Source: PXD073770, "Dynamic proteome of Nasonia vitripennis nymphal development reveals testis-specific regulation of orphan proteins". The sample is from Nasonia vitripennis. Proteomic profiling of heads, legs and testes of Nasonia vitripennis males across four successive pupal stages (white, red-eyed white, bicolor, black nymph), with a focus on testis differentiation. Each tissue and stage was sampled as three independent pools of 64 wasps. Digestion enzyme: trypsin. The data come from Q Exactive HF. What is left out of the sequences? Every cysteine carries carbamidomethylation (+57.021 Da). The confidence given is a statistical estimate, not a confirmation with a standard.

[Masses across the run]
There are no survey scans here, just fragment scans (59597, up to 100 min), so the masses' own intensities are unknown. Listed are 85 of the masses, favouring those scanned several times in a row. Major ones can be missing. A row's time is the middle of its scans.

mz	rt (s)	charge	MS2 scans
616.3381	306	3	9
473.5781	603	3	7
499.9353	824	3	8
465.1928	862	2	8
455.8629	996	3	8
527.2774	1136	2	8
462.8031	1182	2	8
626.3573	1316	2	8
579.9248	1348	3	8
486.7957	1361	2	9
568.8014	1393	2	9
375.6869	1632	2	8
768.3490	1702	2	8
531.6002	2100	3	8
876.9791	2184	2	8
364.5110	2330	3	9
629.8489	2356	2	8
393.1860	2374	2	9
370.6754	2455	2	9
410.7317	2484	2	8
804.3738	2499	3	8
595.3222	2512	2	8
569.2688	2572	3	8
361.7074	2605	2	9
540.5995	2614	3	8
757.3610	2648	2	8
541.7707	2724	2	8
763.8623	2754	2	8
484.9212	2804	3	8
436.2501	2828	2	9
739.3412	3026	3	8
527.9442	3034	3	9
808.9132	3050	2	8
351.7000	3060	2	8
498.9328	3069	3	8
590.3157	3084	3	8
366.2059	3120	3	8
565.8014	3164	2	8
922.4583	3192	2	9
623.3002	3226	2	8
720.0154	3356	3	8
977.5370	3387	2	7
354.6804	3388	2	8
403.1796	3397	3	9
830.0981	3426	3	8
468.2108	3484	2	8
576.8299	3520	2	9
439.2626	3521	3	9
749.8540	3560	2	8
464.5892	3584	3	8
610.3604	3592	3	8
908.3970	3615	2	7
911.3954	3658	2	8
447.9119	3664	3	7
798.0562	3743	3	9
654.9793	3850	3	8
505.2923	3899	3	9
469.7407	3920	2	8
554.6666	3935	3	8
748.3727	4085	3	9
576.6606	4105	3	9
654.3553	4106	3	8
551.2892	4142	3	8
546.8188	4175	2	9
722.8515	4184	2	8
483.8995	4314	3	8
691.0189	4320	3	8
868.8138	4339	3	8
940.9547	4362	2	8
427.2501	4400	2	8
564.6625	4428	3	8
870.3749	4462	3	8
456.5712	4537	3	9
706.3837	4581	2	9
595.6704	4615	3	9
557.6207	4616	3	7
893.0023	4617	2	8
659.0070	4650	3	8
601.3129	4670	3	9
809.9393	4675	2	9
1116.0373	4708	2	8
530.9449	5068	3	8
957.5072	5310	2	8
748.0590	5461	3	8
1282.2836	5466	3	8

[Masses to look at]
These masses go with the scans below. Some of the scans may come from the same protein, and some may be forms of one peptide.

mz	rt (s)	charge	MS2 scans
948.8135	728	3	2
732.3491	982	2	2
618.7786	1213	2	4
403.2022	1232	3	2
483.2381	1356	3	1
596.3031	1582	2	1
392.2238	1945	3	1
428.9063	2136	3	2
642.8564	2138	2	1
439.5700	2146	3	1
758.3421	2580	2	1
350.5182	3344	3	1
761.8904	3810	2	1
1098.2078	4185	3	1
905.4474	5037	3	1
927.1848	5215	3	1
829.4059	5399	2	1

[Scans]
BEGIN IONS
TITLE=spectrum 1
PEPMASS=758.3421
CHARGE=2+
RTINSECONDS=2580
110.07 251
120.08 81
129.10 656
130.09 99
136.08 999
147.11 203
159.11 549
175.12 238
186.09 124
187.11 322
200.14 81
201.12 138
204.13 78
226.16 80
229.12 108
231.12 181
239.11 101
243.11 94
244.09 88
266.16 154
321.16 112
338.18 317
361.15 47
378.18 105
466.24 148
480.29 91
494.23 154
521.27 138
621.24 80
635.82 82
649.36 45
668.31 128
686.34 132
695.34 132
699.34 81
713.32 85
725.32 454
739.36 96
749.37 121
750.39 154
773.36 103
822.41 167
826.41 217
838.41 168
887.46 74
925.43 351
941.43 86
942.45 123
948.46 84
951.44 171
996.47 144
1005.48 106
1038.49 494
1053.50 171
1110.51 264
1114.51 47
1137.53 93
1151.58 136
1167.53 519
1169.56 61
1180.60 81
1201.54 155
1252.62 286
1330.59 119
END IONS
Peak annotations: 120.08 [imm(F)], 136.08 [imm(Y)], 175.12 [y1], 186.09 [b3], 243.11 [internal GGGA], 466.24 [y4], 725.32 [y7], 773.36 [b10-18], 838.41 [y8], 925.43 [y9], 996.47 [y10], 1053.50 [y11], 1110.51 [y12], 1167.53 [y13], 1330.59 [y14]
Sequences that fit:
1) GGAYGGGASLGSDGSFR (high)
Protein: Presequence protease, mitochondrial (A0A7M7PZH9)
Probable second peptide in the scan: SVESYENTIM[Oxidation]EAK (2+), giving 147.11 [y1], 187.11 [b2], 494.23 [y4], 822.41 [y7], 951.44 [y8], 1114.51 [y9], 1201.54 [y10]

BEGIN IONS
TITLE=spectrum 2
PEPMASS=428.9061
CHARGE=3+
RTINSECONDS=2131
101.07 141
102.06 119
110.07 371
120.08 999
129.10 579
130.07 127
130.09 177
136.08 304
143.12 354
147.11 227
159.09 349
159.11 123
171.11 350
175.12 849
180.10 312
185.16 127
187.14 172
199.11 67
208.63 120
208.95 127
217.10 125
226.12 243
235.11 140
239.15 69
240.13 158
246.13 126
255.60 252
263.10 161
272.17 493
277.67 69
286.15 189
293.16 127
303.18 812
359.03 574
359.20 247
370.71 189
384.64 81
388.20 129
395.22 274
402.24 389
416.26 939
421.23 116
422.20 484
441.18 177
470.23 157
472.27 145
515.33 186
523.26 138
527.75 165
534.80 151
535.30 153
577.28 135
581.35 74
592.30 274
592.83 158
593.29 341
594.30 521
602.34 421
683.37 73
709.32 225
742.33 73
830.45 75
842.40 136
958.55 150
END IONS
Peak annotations: 101.07 [imm(Q)], 159.09 [imm(W)], 171.11 [a2], 175.12 [y1], 199.11 [b2], 208.63 [y3(2+)], 286.15 [y2-17], 293.16 [y4-17(2+)], 303.18 [y2], 395.22 [y9(3+)], 416.26 [y3], 534.80 [y8-18(2+)], 535.30 [y8-17(2+)], 602.34 [y4], 683.37 [b6], 830.45 [y6], 958.55 [y7]
Sequences that fit:
1) TPQKDLWIQR (high)
Protein: Ribosomal protein L19 (100122206, A0A7M7QWL6)

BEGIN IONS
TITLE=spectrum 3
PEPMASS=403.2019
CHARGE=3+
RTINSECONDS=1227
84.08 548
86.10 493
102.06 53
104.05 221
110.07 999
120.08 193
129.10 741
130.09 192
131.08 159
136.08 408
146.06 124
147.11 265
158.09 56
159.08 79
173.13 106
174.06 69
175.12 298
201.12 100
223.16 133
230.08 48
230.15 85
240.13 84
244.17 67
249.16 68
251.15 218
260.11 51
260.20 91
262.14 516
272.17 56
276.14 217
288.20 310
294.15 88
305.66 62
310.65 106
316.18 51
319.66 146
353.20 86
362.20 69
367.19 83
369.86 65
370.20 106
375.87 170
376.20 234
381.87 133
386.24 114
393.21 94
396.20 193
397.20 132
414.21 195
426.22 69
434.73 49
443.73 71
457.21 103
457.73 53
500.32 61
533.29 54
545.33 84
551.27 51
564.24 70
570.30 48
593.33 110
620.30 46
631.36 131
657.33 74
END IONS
Peak annotations: 84.08 [imm(K-17)], 86.10 [imm(L/I)], 104.05 [imm(M)], 110.07 [imm(H)], 129.10 [y1-18], 130.09 [y1-17], 136.08 [imm(Y)], 147.11 [y1], 173.13 [internal SL-28], 201.12 [internal SL], 223.16 [a2], 230.15 [y2-64], 251.15 [b2], 276.14 [b4(2+)], 294.15 [y2], 310.65 [b5-18(2+)], 319.66 [b5(2+)], 367.19 [b6-18(2+)], 376.20 [b6(2+)], 381.87 [parent-64(3+)], 393.21 [y3-64], 396.20 [b3-18], 397.20 [parent-18(3+)], 414.21 [b3], 457.21 [y3], 457.73 [b7(2+)], 551.27 [b4], 570.30 [y4], 593.33 [y5-64], 620.30 [b5-18], 657.33 [y5]
Sequences that fit:
1) HLYHSLYM[Oxidation]K (high)
Protein: Ribosomal protein L19 (100122206, A0A7M7QWL6)

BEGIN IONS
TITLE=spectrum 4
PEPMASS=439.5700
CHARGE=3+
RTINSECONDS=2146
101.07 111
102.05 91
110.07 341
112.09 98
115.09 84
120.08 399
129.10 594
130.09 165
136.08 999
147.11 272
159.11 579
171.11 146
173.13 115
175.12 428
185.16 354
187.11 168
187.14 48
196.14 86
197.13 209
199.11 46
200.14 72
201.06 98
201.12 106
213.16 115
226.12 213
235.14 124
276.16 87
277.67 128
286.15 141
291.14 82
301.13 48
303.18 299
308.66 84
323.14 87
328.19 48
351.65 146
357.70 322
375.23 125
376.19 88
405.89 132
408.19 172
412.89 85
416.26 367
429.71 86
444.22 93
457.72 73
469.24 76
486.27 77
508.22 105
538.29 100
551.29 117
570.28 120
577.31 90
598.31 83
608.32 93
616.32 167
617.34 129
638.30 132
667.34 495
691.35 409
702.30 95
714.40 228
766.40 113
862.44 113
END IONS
Against scan 2, this peptide measures about 31.99 Da heavier. The peaks in common include that scan's b2, y1, y2 and y3. Moved by the same mass, divided by the ion's charge: that scan's y6 to 862.44, y9(3+) to 405.89.
Peak annotations: 101.07 [imm(Q)], 112.09 [imm(R-17)], 171.11 [a2], 175.12 [y1], 199.11 [b2], 286.15 [y2-17], 303.18 [y2], 405.89 [y9(3+)], 416.26 [y3], 551.29 [y8-17(2+)], 570.28 [b5], 608.32 [y9(2+)], 616.32 [y4-18], 862.44 [y6]
Sequences that fit:
1) TPQKDLW[Dioxidation]IQR (fairly high)
Protein: Ribosomal protein L19 (100122206, A0A7M7QWL6)

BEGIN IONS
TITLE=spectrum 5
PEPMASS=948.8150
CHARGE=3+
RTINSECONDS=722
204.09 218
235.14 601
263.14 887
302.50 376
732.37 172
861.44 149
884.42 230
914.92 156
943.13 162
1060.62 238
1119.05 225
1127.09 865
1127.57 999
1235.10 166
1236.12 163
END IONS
Peak annotations: none made
Sequences that fit: no confident match

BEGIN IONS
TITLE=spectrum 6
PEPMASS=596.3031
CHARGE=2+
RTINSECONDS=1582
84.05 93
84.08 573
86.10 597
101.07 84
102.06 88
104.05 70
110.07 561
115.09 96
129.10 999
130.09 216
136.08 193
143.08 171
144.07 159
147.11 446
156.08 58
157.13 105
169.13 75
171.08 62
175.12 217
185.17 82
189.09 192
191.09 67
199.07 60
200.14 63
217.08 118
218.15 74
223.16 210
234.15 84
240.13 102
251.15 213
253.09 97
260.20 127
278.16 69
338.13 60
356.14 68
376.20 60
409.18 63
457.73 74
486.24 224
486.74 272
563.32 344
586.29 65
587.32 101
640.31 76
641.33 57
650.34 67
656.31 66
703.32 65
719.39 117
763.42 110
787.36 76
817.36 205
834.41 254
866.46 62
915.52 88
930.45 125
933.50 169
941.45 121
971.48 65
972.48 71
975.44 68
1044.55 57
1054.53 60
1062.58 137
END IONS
Against scan 3, this peptide measures about 15.99 Da lighter. Recurring here: scan 3's b2, b6(2+), b7(2+) and y1. Shifted by that mass: scan 3's y2 to 278.16, y5 to 641.33.
Peak annotations: 84.08 [imm(K-17)], 86.10 [imm(L/I)], 104.05 [imm(M)], 110.07 [imm(H)], 129.10 [y1-18], 130.09 [y1-17], 136.08 [imm(Y)], 147.11 [y1], 223.16 [a2], 251.15 [b2], 278.16 [y2], 376.20 [b6(2+)], 457.73 [b7(2+)], 641.33 [y5], 941.45 [y7], 1054.53 [y8]
Sequences that fit:
1) HLYHSLYMK (high)
Protein: Ribosomal protein L19 (100122206, A0A7M7QWL6)

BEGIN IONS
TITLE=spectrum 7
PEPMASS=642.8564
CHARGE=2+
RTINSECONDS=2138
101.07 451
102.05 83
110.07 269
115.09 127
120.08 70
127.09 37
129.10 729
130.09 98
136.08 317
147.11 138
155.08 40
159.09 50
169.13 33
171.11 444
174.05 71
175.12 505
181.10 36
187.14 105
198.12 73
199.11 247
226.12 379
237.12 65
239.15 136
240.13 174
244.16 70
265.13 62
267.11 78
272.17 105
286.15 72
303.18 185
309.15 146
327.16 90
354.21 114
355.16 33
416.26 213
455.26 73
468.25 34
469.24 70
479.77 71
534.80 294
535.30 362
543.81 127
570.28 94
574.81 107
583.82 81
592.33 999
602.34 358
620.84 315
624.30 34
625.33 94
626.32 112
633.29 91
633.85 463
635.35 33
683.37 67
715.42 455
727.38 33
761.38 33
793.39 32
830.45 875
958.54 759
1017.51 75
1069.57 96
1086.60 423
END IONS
Same neutral mass as scan 2, in a different charge state and at about the same time. Recurring here: that scan's b2, b6, y1, y2, y3, y4, y6 and y7.
Peak annotations: 101.07 [imm(Q)], 159.09 [imm(W)], 171.11 [a2], 175.12 [y1], 181.10 [b2-18], 198.12 [internal PQ-28], 199.11 [b2], 226.12 [internal PQ], 286.15 [y2-17], 303.18 [y2], 309.15 [b3-18], 327.16 [b3], 354.21 [internal PQK], 416.26 [y3], 455.26 [b4], 469.24 [internal PQKD], 534.80 [y8-18(2+)], 535.30 [y8-18(2+) iso1], 543.81 [y8(2+)], 570.28 [b5], 583.82 [y9-17(2+)], 592.33 [y9(2+)], 602.34 [y4], 633.85 [parent-18(2+)], 683.37 [b6], 715.42 [y5], 830.45 [y6], 958.54 [y7], 1069.57 [y8-17], 1086.60 [y8]
Sequences that fit:
1) TPQKDLWIQR (high)
Protein: Ribosomal protein L19 (100122206, A0A7M7QWL6)

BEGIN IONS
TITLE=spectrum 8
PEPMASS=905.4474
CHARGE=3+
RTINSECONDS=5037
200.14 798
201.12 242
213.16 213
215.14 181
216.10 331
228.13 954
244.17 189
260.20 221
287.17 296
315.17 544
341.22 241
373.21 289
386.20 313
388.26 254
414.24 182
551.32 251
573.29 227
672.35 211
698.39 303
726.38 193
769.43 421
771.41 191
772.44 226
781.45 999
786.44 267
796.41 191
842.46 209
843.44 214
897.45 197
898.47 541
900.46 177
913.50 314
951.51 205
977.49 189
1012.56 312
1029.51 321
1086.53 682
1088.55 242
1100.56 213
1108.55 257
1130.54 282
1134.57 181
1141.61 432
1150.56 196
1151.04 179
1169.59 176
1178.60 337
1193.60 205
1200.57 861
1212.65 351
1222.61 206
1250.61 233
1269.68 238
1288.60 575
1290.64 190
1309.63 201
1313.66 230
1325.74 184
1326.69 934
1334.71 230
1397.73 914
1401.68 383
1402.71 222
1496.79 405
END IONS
Peak annotations: 244.17 [a3], 260.20 [y2], 341.22 [internal INL], 386.20 [b4], 388.26 [y4], 551.32 [y5], 698.39 [y6], 769.43 [y7], 843.44 [b8], 898.47 [y8], 1029.51 [y9], 1086.53 [y10], 1108.55 [y20(2+)], 1200.57 [y11], 1288.60 [b12], 1313.66 [y12], 1401.68 [b13]
Sequences that fit:
1) SAINLTNESKDDIINGMEAFYGAIK (high)
Protein: Presequence protease, mitochondrial (A0A7M7PZH9)

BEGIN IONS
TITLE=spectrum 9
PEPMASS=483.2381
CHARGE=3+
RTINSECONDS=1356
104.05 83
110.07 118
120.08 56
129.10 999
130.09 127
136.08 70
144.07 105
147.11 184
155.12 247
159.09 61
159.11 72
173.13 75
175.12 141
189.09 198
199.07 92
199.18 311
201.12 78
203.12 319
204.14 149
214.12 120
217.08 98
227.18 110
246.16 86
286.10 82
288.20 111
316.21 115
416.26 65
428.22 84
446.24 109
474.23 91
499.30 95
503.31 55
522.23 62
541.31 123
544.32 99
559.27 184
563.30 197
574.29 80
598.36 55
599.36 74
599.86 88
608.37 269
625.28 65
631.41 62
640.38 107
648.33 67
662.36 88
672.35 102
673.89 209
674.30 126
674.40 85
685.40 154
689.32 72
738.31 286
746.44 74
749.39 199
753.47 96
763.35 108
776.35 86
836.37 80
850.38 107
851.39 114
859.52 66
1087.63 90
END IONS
Peak annotations: 104.05 [imm(M)], 175.12 [y1], 246.16 [y2], 428.22 [b4], 446.24 [y4], 559.27 [b5], 574.29 [y5], 672.35 [b6], 689.32 [y6], 776.35 [y7]
Sequences that fit:
1) ARAEMLSDQAEAR (fairly high)
Protein: Ribosomal protein L19 (100122206, A0A7M7QWL6)
Probable second peptide in the scan: DTSVM[Oxidation]QIR (2+), giving 217.08 [b2], 288.20 [y2], 416.26 [y3], 563.30 [y4], 662.36 [y5], 749.39 [y6]

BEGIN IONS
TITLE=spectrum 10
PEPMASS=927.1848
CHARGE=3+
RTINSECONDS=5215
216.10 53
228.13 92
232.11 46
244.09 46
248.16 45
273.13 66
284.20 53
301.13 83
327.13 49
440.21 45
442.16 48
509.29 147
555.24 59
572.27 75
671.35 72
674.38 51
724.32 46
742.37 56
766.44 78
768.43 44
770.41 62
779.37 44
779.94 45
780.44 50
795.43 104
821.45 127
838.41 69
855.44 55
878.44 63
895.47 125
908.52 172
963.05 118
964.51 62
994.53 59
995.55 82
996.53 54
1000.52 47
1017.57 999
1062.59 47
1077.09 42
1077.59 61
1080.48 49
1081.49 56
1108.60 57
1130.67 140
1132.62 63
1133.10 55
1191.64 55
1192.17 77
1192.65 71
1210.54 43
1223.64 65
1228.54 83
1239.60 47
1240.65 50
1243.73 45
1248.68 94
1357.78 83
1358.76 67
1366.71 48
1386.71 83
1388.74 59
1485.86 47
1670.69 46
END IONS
Peak annotations: 216.10 [internal NT], 228.13 [internal IN], 244.09 [internal QD], 248.16 [y2], 284.20 [b3], 327.13 [internal PDN], 440.21 [internal LPDN], 509.29 [y9(2+)], 671.35 [internal PVFNNV], 674.38 [y6], 742.37 [b7], 821.45 [y7], 855.44 [b8], 963.05 [y17(2+)], 1017.57 [y9], 1077.09 [y19(2+)], 1077.59 [y19(2+) iso1], 1130.67 [y10], 1132.62 [y20-17(2+)], 1191.64 [y21(2+)], 1243.73 [y11], 1248.68 [y22(2+)], 1357.78 [y12], 1485.86 [y13]
Sequences that fit:
1) GIINTQDLPDNLKNLLPVFNNVVTK (high)
Protein: Presequence protease, mitochondrial (A0A7M7PZH9)

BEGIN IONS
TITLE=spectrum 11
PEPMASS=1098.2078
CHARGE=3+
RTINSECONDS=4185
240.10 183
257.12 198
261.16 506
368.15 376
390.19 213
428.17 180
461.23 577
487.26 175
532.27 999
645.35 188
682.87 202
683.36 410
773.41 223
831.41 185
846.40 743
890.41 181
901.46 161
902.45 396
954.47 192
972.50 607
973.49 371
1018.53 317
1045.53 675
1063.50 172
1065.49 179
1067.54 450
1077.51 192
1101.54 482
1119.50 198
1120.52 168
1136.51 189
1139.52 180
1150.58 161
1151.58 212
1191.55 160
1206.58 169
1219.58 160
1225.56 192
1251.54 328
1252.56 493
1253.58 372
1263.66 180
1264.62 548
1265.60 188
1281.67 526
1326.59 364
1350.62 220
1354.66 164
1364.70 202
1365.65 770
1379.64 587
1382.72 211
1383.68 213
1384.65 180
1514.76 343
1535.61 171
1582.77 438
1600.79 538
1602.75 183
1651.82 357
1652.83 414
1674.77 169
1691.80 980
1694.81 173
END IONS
Peak annotations: 257.12 [internal QQ], 261.16 [y2], 390.19 [y3], 428.17 [internal PSQD], 461.23 [y4], 532.27 [y5], 645.35 [y6], 682.87 [b12-18(2+)], 683.36 [b12-17(2+)], 773.41 [y7], 846.40 [y15(2+)], 901.46 [y8], 954.47 [b8], 972.50 [y9], 1067.54 [b9], 1101.54 [y10], 1150.58 [b10-18], 1151.58 [b10-17], 1263.66 [b11-18], 1264.62 [y11], 1281.67 [b11], 1364.70 [b12-18], 1379.64 [y12], 1382.72 [b12], 1582.77 [b14-18], 1600.79 [b14], 1674.77 [y15-17], 1691.80 [y15]
Sequences that fit:
1) YLLQNGHQLTLTMSPSQDYEAQQIAAENK picked at isotope +1 (high)
Protein: Presequence protease, mitochondrial (A0A7M7PZH9)

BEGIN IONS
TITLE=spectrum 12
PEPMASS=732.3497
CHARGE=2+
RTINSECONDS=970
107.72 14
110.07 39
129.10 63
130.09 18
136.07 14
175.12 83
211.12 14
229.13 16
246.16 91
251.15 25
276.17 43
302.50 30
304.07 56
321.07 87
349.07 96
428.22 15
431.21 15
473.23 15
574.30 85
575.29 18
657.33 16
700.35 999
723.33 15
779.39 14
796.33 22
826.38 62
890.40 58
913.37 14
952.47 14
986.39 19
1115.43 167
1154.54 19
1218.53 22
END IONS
Against scan 9, the neutral mass is about 15.99 Da heavier. Recurring here: scan 9's b4, y1, y2 and y5.
Peak annotations: 175.12 [y1], 211.12 [b2-17], 229.13 [y2-17], 246.16 [y2], 428.22 [b4], 574.30 [y5], 700.35 [parent-64(2+)], 723.33 [parent-18(2+)], 890.40 [b8], 1154.54 [b11-64], 1218.53 [b11]
Sequences that fit:
1) ARAEM[Oxidation]LSDQAEAR (fairly high)
Protein: Ribosomal protein L19 (100122206, A0A7M7QWL6)

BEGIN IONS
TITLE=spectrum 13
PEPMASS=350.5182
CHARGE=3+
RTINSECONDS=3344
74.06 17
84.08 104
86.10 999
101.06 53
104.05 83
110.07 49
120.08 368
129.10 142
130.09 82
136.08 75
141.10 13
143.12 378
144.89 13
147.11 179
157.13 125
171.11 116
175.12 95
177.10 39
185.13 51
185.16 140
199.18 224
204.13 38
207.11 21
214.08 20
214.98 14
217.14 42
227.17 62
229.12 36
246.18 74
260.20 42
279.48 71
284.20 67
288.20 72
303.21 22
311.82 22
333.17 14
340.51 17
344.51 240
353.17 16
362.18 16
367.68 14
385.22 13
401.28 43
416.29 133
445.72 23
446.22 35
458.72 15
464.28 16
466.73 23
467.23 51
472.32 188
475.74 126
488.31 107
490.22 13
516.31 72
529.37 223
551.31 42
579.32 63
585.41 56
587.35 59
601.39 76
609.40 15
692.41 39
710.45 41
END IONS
Peak annotations: none made
Sequences that fit: unidentified

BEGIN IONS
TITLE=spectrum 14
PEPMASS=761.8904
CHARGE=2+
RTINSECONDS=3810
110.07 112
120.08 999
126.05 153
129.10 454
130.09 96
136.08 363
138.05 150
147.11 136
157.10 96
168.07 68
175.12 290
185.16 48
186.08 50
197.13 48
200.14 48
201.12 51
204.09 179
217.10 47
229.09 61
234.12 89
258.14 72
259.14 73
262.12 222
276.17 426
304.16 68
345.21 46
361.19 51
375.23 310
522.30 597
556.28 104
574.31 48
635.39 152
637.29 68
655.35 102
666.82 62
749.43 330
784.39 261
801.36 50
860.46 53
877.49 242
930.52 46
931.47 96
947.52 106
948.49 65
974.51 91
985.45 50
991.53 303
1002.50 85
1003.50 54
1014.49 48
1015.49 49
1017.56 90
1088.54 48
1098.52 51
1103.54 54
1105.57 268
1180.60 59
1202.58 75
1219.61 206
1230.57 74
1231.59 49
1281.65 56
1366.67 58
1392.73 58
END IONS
Peak annotations: 120.08 [imm(F)], 129.10 [a2], 157.10 [b2], 175.12 [y1], 201.12 [internal VT], 229.09 [internal NN], 234.12 [internal FN-28], 259.14 [y2-17], 262.12 [internal FN], 276.17 [y2], 304.16 [b3], 361.19 [internal VFN], 375.23 [y3], 522.30 [y4], 635.39 [y5], 749.43 [y6], 860.46 [y7-17], 877.49 [y7], 974.51 [y8-17], 991.53 [y8], 1105.57 [y9], 1202.58 [y10-17], 1219.61 [y10], 1366.67 [y11]
Sequences that fit:
1) GVFNNNQNIFVTR (high)
Protein: Presequence protease, mitochondrial (A0A7M7PZH9)

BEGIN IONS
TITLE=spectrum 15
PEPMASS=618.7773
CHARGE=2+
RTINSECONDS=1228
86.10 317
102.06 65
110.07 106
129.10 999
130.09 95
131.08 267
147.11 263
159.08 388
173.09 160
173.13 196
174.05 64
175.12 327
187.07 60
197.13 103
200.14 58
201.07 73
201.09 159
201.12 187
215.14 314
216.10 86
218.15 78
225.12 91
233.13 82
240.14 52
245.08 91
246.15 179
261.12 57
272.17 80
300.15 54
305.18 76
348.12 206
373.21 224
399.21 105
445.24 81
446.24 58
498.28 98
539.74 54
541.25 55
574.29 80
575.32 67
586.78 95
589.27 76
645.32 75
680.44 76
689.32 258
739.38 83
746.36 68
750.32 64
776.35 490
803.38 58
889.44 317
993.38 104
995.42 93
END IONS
Relative to scan 12, the neutral mass is about 227.14 Da lighter. The peaks in common include that scan's y1, y2 and y5.
Peak annotations: 86.10 [imm(L/I)], 102.06 [imm(E)], 173.09 [a2], 175.12 [y1], 201.09 [b2], 246.15 [y2], 348.12 [b3], 446.24 [y4], 574.29 [y5], 586.78 [parent-64(2+)], 689.32 [y6], 776.35 [y7], 889.44 [y8]
Sequences that fit:
1) AEM[Oxidation]LSDQAEAR (high)
Protein: Ribosomal protein L19 (100122206, A0A7M7QWL6)

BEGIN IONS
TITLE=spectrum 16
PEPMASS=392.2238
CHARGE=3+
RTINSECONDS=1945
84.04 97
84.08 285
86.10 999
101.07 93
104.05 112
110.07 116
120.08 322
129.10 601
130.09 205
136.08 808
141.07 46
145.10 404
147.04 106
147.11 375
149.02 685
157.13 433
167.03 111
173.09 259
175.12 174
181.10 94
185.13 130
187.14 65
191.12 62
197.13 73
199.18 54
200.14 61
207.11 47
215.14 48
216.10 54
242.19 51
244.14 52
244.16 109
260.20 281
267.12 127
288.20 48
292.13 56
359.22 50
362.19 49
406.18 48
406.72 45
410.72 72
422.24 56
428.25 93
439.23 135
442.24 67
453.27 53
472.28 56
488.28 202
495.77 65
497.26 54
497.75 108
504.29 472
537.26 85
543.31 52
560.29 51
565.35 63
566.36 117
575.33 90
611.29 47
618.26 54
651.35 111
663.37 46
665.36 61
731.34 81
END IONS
Peak annotations: 84.08 [imm(K-17)], 86.10 [imm(L/I)], 110.07 [imm(H)], 129.10 [y1-18], 130.09 [y1-17], 147.11 [y1], 157.13 [a2], 185.13 [b2], 242.19 [y2-18], 260.20 [y2], 362.19 [y6(2+)], 406.18 [internal GPHN], 410.72 [y7(2+)], 439.23 [y8(2+)], 472.28 [y4], 495.77 [y9(2+)], 543.31 [y10-18(2+)]
Sequences that fit:
1) ALIGPHNPDLK (high)
Protein: Presequence protease, mitochondrial (A0A7M7PZH9)

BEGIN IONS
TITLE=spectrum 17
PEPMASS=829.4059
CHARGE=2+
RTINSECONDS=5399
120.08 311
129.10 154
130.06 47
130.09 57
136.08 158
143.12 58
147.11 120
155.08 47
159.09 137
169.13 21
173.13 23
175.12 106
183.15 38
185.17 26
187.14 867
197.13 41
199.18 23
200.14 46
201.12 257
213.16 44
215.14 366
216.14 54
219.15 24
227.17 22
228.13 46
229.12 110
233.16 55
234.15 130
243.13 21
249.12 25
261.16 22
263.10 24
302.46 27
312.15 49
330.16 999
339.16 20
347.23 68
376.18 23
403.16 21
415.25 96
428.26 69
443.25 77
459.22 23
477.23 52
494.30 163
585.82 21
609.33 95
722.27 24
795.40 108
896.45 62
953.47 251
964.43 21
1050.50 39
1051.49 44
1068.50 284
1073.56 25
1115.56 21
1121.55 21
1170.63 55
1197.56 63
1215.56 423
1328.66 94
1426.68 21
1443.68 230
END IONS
Peak annotations: 120.08 [imm(F)], 129.10 [y1-18], 130.09 [y1-17], 147.11 [y1], 159.09 [imm(W)], 173.13 [internal LS-28], 187.14 [a2], 197.13 [b2-18], 201.12 [internal LS], 215.14 [b2], 229.12 [internal LD], 233.16 [internal IF-28], 234.15 [y2], 261.16 [internal IF], 263.10 [internal FD], 312.15 [b3-18], 330.16 [b3], 347.23 [y3], 376.18 [internal DIF], 403.16 [internal TWD], 415.25 [a4], 443.25 [b4], 477.23 [y8(2+)], 494.30 [y4], 609.33 [y5], 795.40 [y6], 896.45 [y7], 953.47 [y8], 1050.50 [y9-18], 1068.50 [y9], 1197.56 [y10-18], 1215.56 [y10], 1328.66 [y11], 1443.68 [y12]
Sequences that fit:
1) TLDIFDGTWDFLSK (high)
Protein: Presequence protease, mitochondrial (A0A7M7PZH9)

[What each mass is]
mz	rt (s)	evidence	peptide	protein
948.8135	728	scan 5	no label	-
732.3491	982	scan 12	ARAEM[Oxidation]LSDQAEAR	Ribosomal protein L19 (A0A7M7QWL6)
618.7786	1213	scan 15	AEM[Oxidation]LSDQAEAR	Ribosomal protein L19 (A0A7M7QWL6)
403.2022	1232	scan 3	HLYHSLYM[Oxidation]K	Ribosomal protein L19 (A0A7M7QWL6)
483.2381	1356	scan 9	ARAEMLSDQAEAR	Ribosomal protein L19 (A0A7M7QWL6)
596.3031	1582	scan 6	HLYHSLYMK	Ribosomal protein L19 (A0A7M7QWL6)
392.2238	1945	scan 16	ALIGPHNPDLK	Presequence protease, mitochondrial (A0A7M7PZH9)
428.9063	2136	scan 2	TPQKDLWIQR	Ribosomal protein L19 (A0A7M7QWL6)
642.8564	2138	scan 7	TPQKDLWIQR	Ribosomal protein L19 (A0A7M7QWL6)
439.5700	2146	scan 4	TPQKDLW[Dioxidation]IQR	Ribosomal protein L19 (A0A7M7QWL6)
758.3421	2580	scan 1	GGAYGGGASLGSDGSFR	Presequence protease, mitochondrial (A0A7M7PZH9)
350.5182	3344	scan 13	no label	-
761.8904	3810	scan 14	GVFNNNQNIFVTR	Presequence protease, mitochondrial (A0A7M7PZH9)
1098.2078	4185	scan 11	YLLQNGHQLTLTMSPSQDYEAQQIAAENK picked at isotope +1	Presequence protease, mitochondrial (A0A7M7PZH9)
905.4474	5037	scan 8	SAINLTNESKDDIINGMEAFYGAIK	Presequence protease, mitochondrial (A0A7M7PZH9)
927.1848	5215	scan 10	GIINTQDLPDNLKNLLPVFNNVVTK	Presequence protease, mitochondrial (A0A7M7PZH9)
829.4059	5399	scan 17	TLDIFDGTWDFLSK	Presequence protease, mitochondrial (A0A7M7PZH9)

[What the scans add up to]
- Scans 1, 8, 10, 11, 14, 16 and 17: 7 peptides of Presequence protease, mitochondrial (A0A7M7PZH9). These scans cover residues 218-230, 503-531, 610-634, 790-814, 885-901, 913-926 and 1003-1013 of its 1035 residues.
- Scans 2, 3, 4, 6, 7, 9, 12 and 15: 4 peptides of Ribosomal protein L19 (100122206, A0A7M7QWL6). These scans cover residues 89-98, 118-126 and 150-162 of its 200 residues.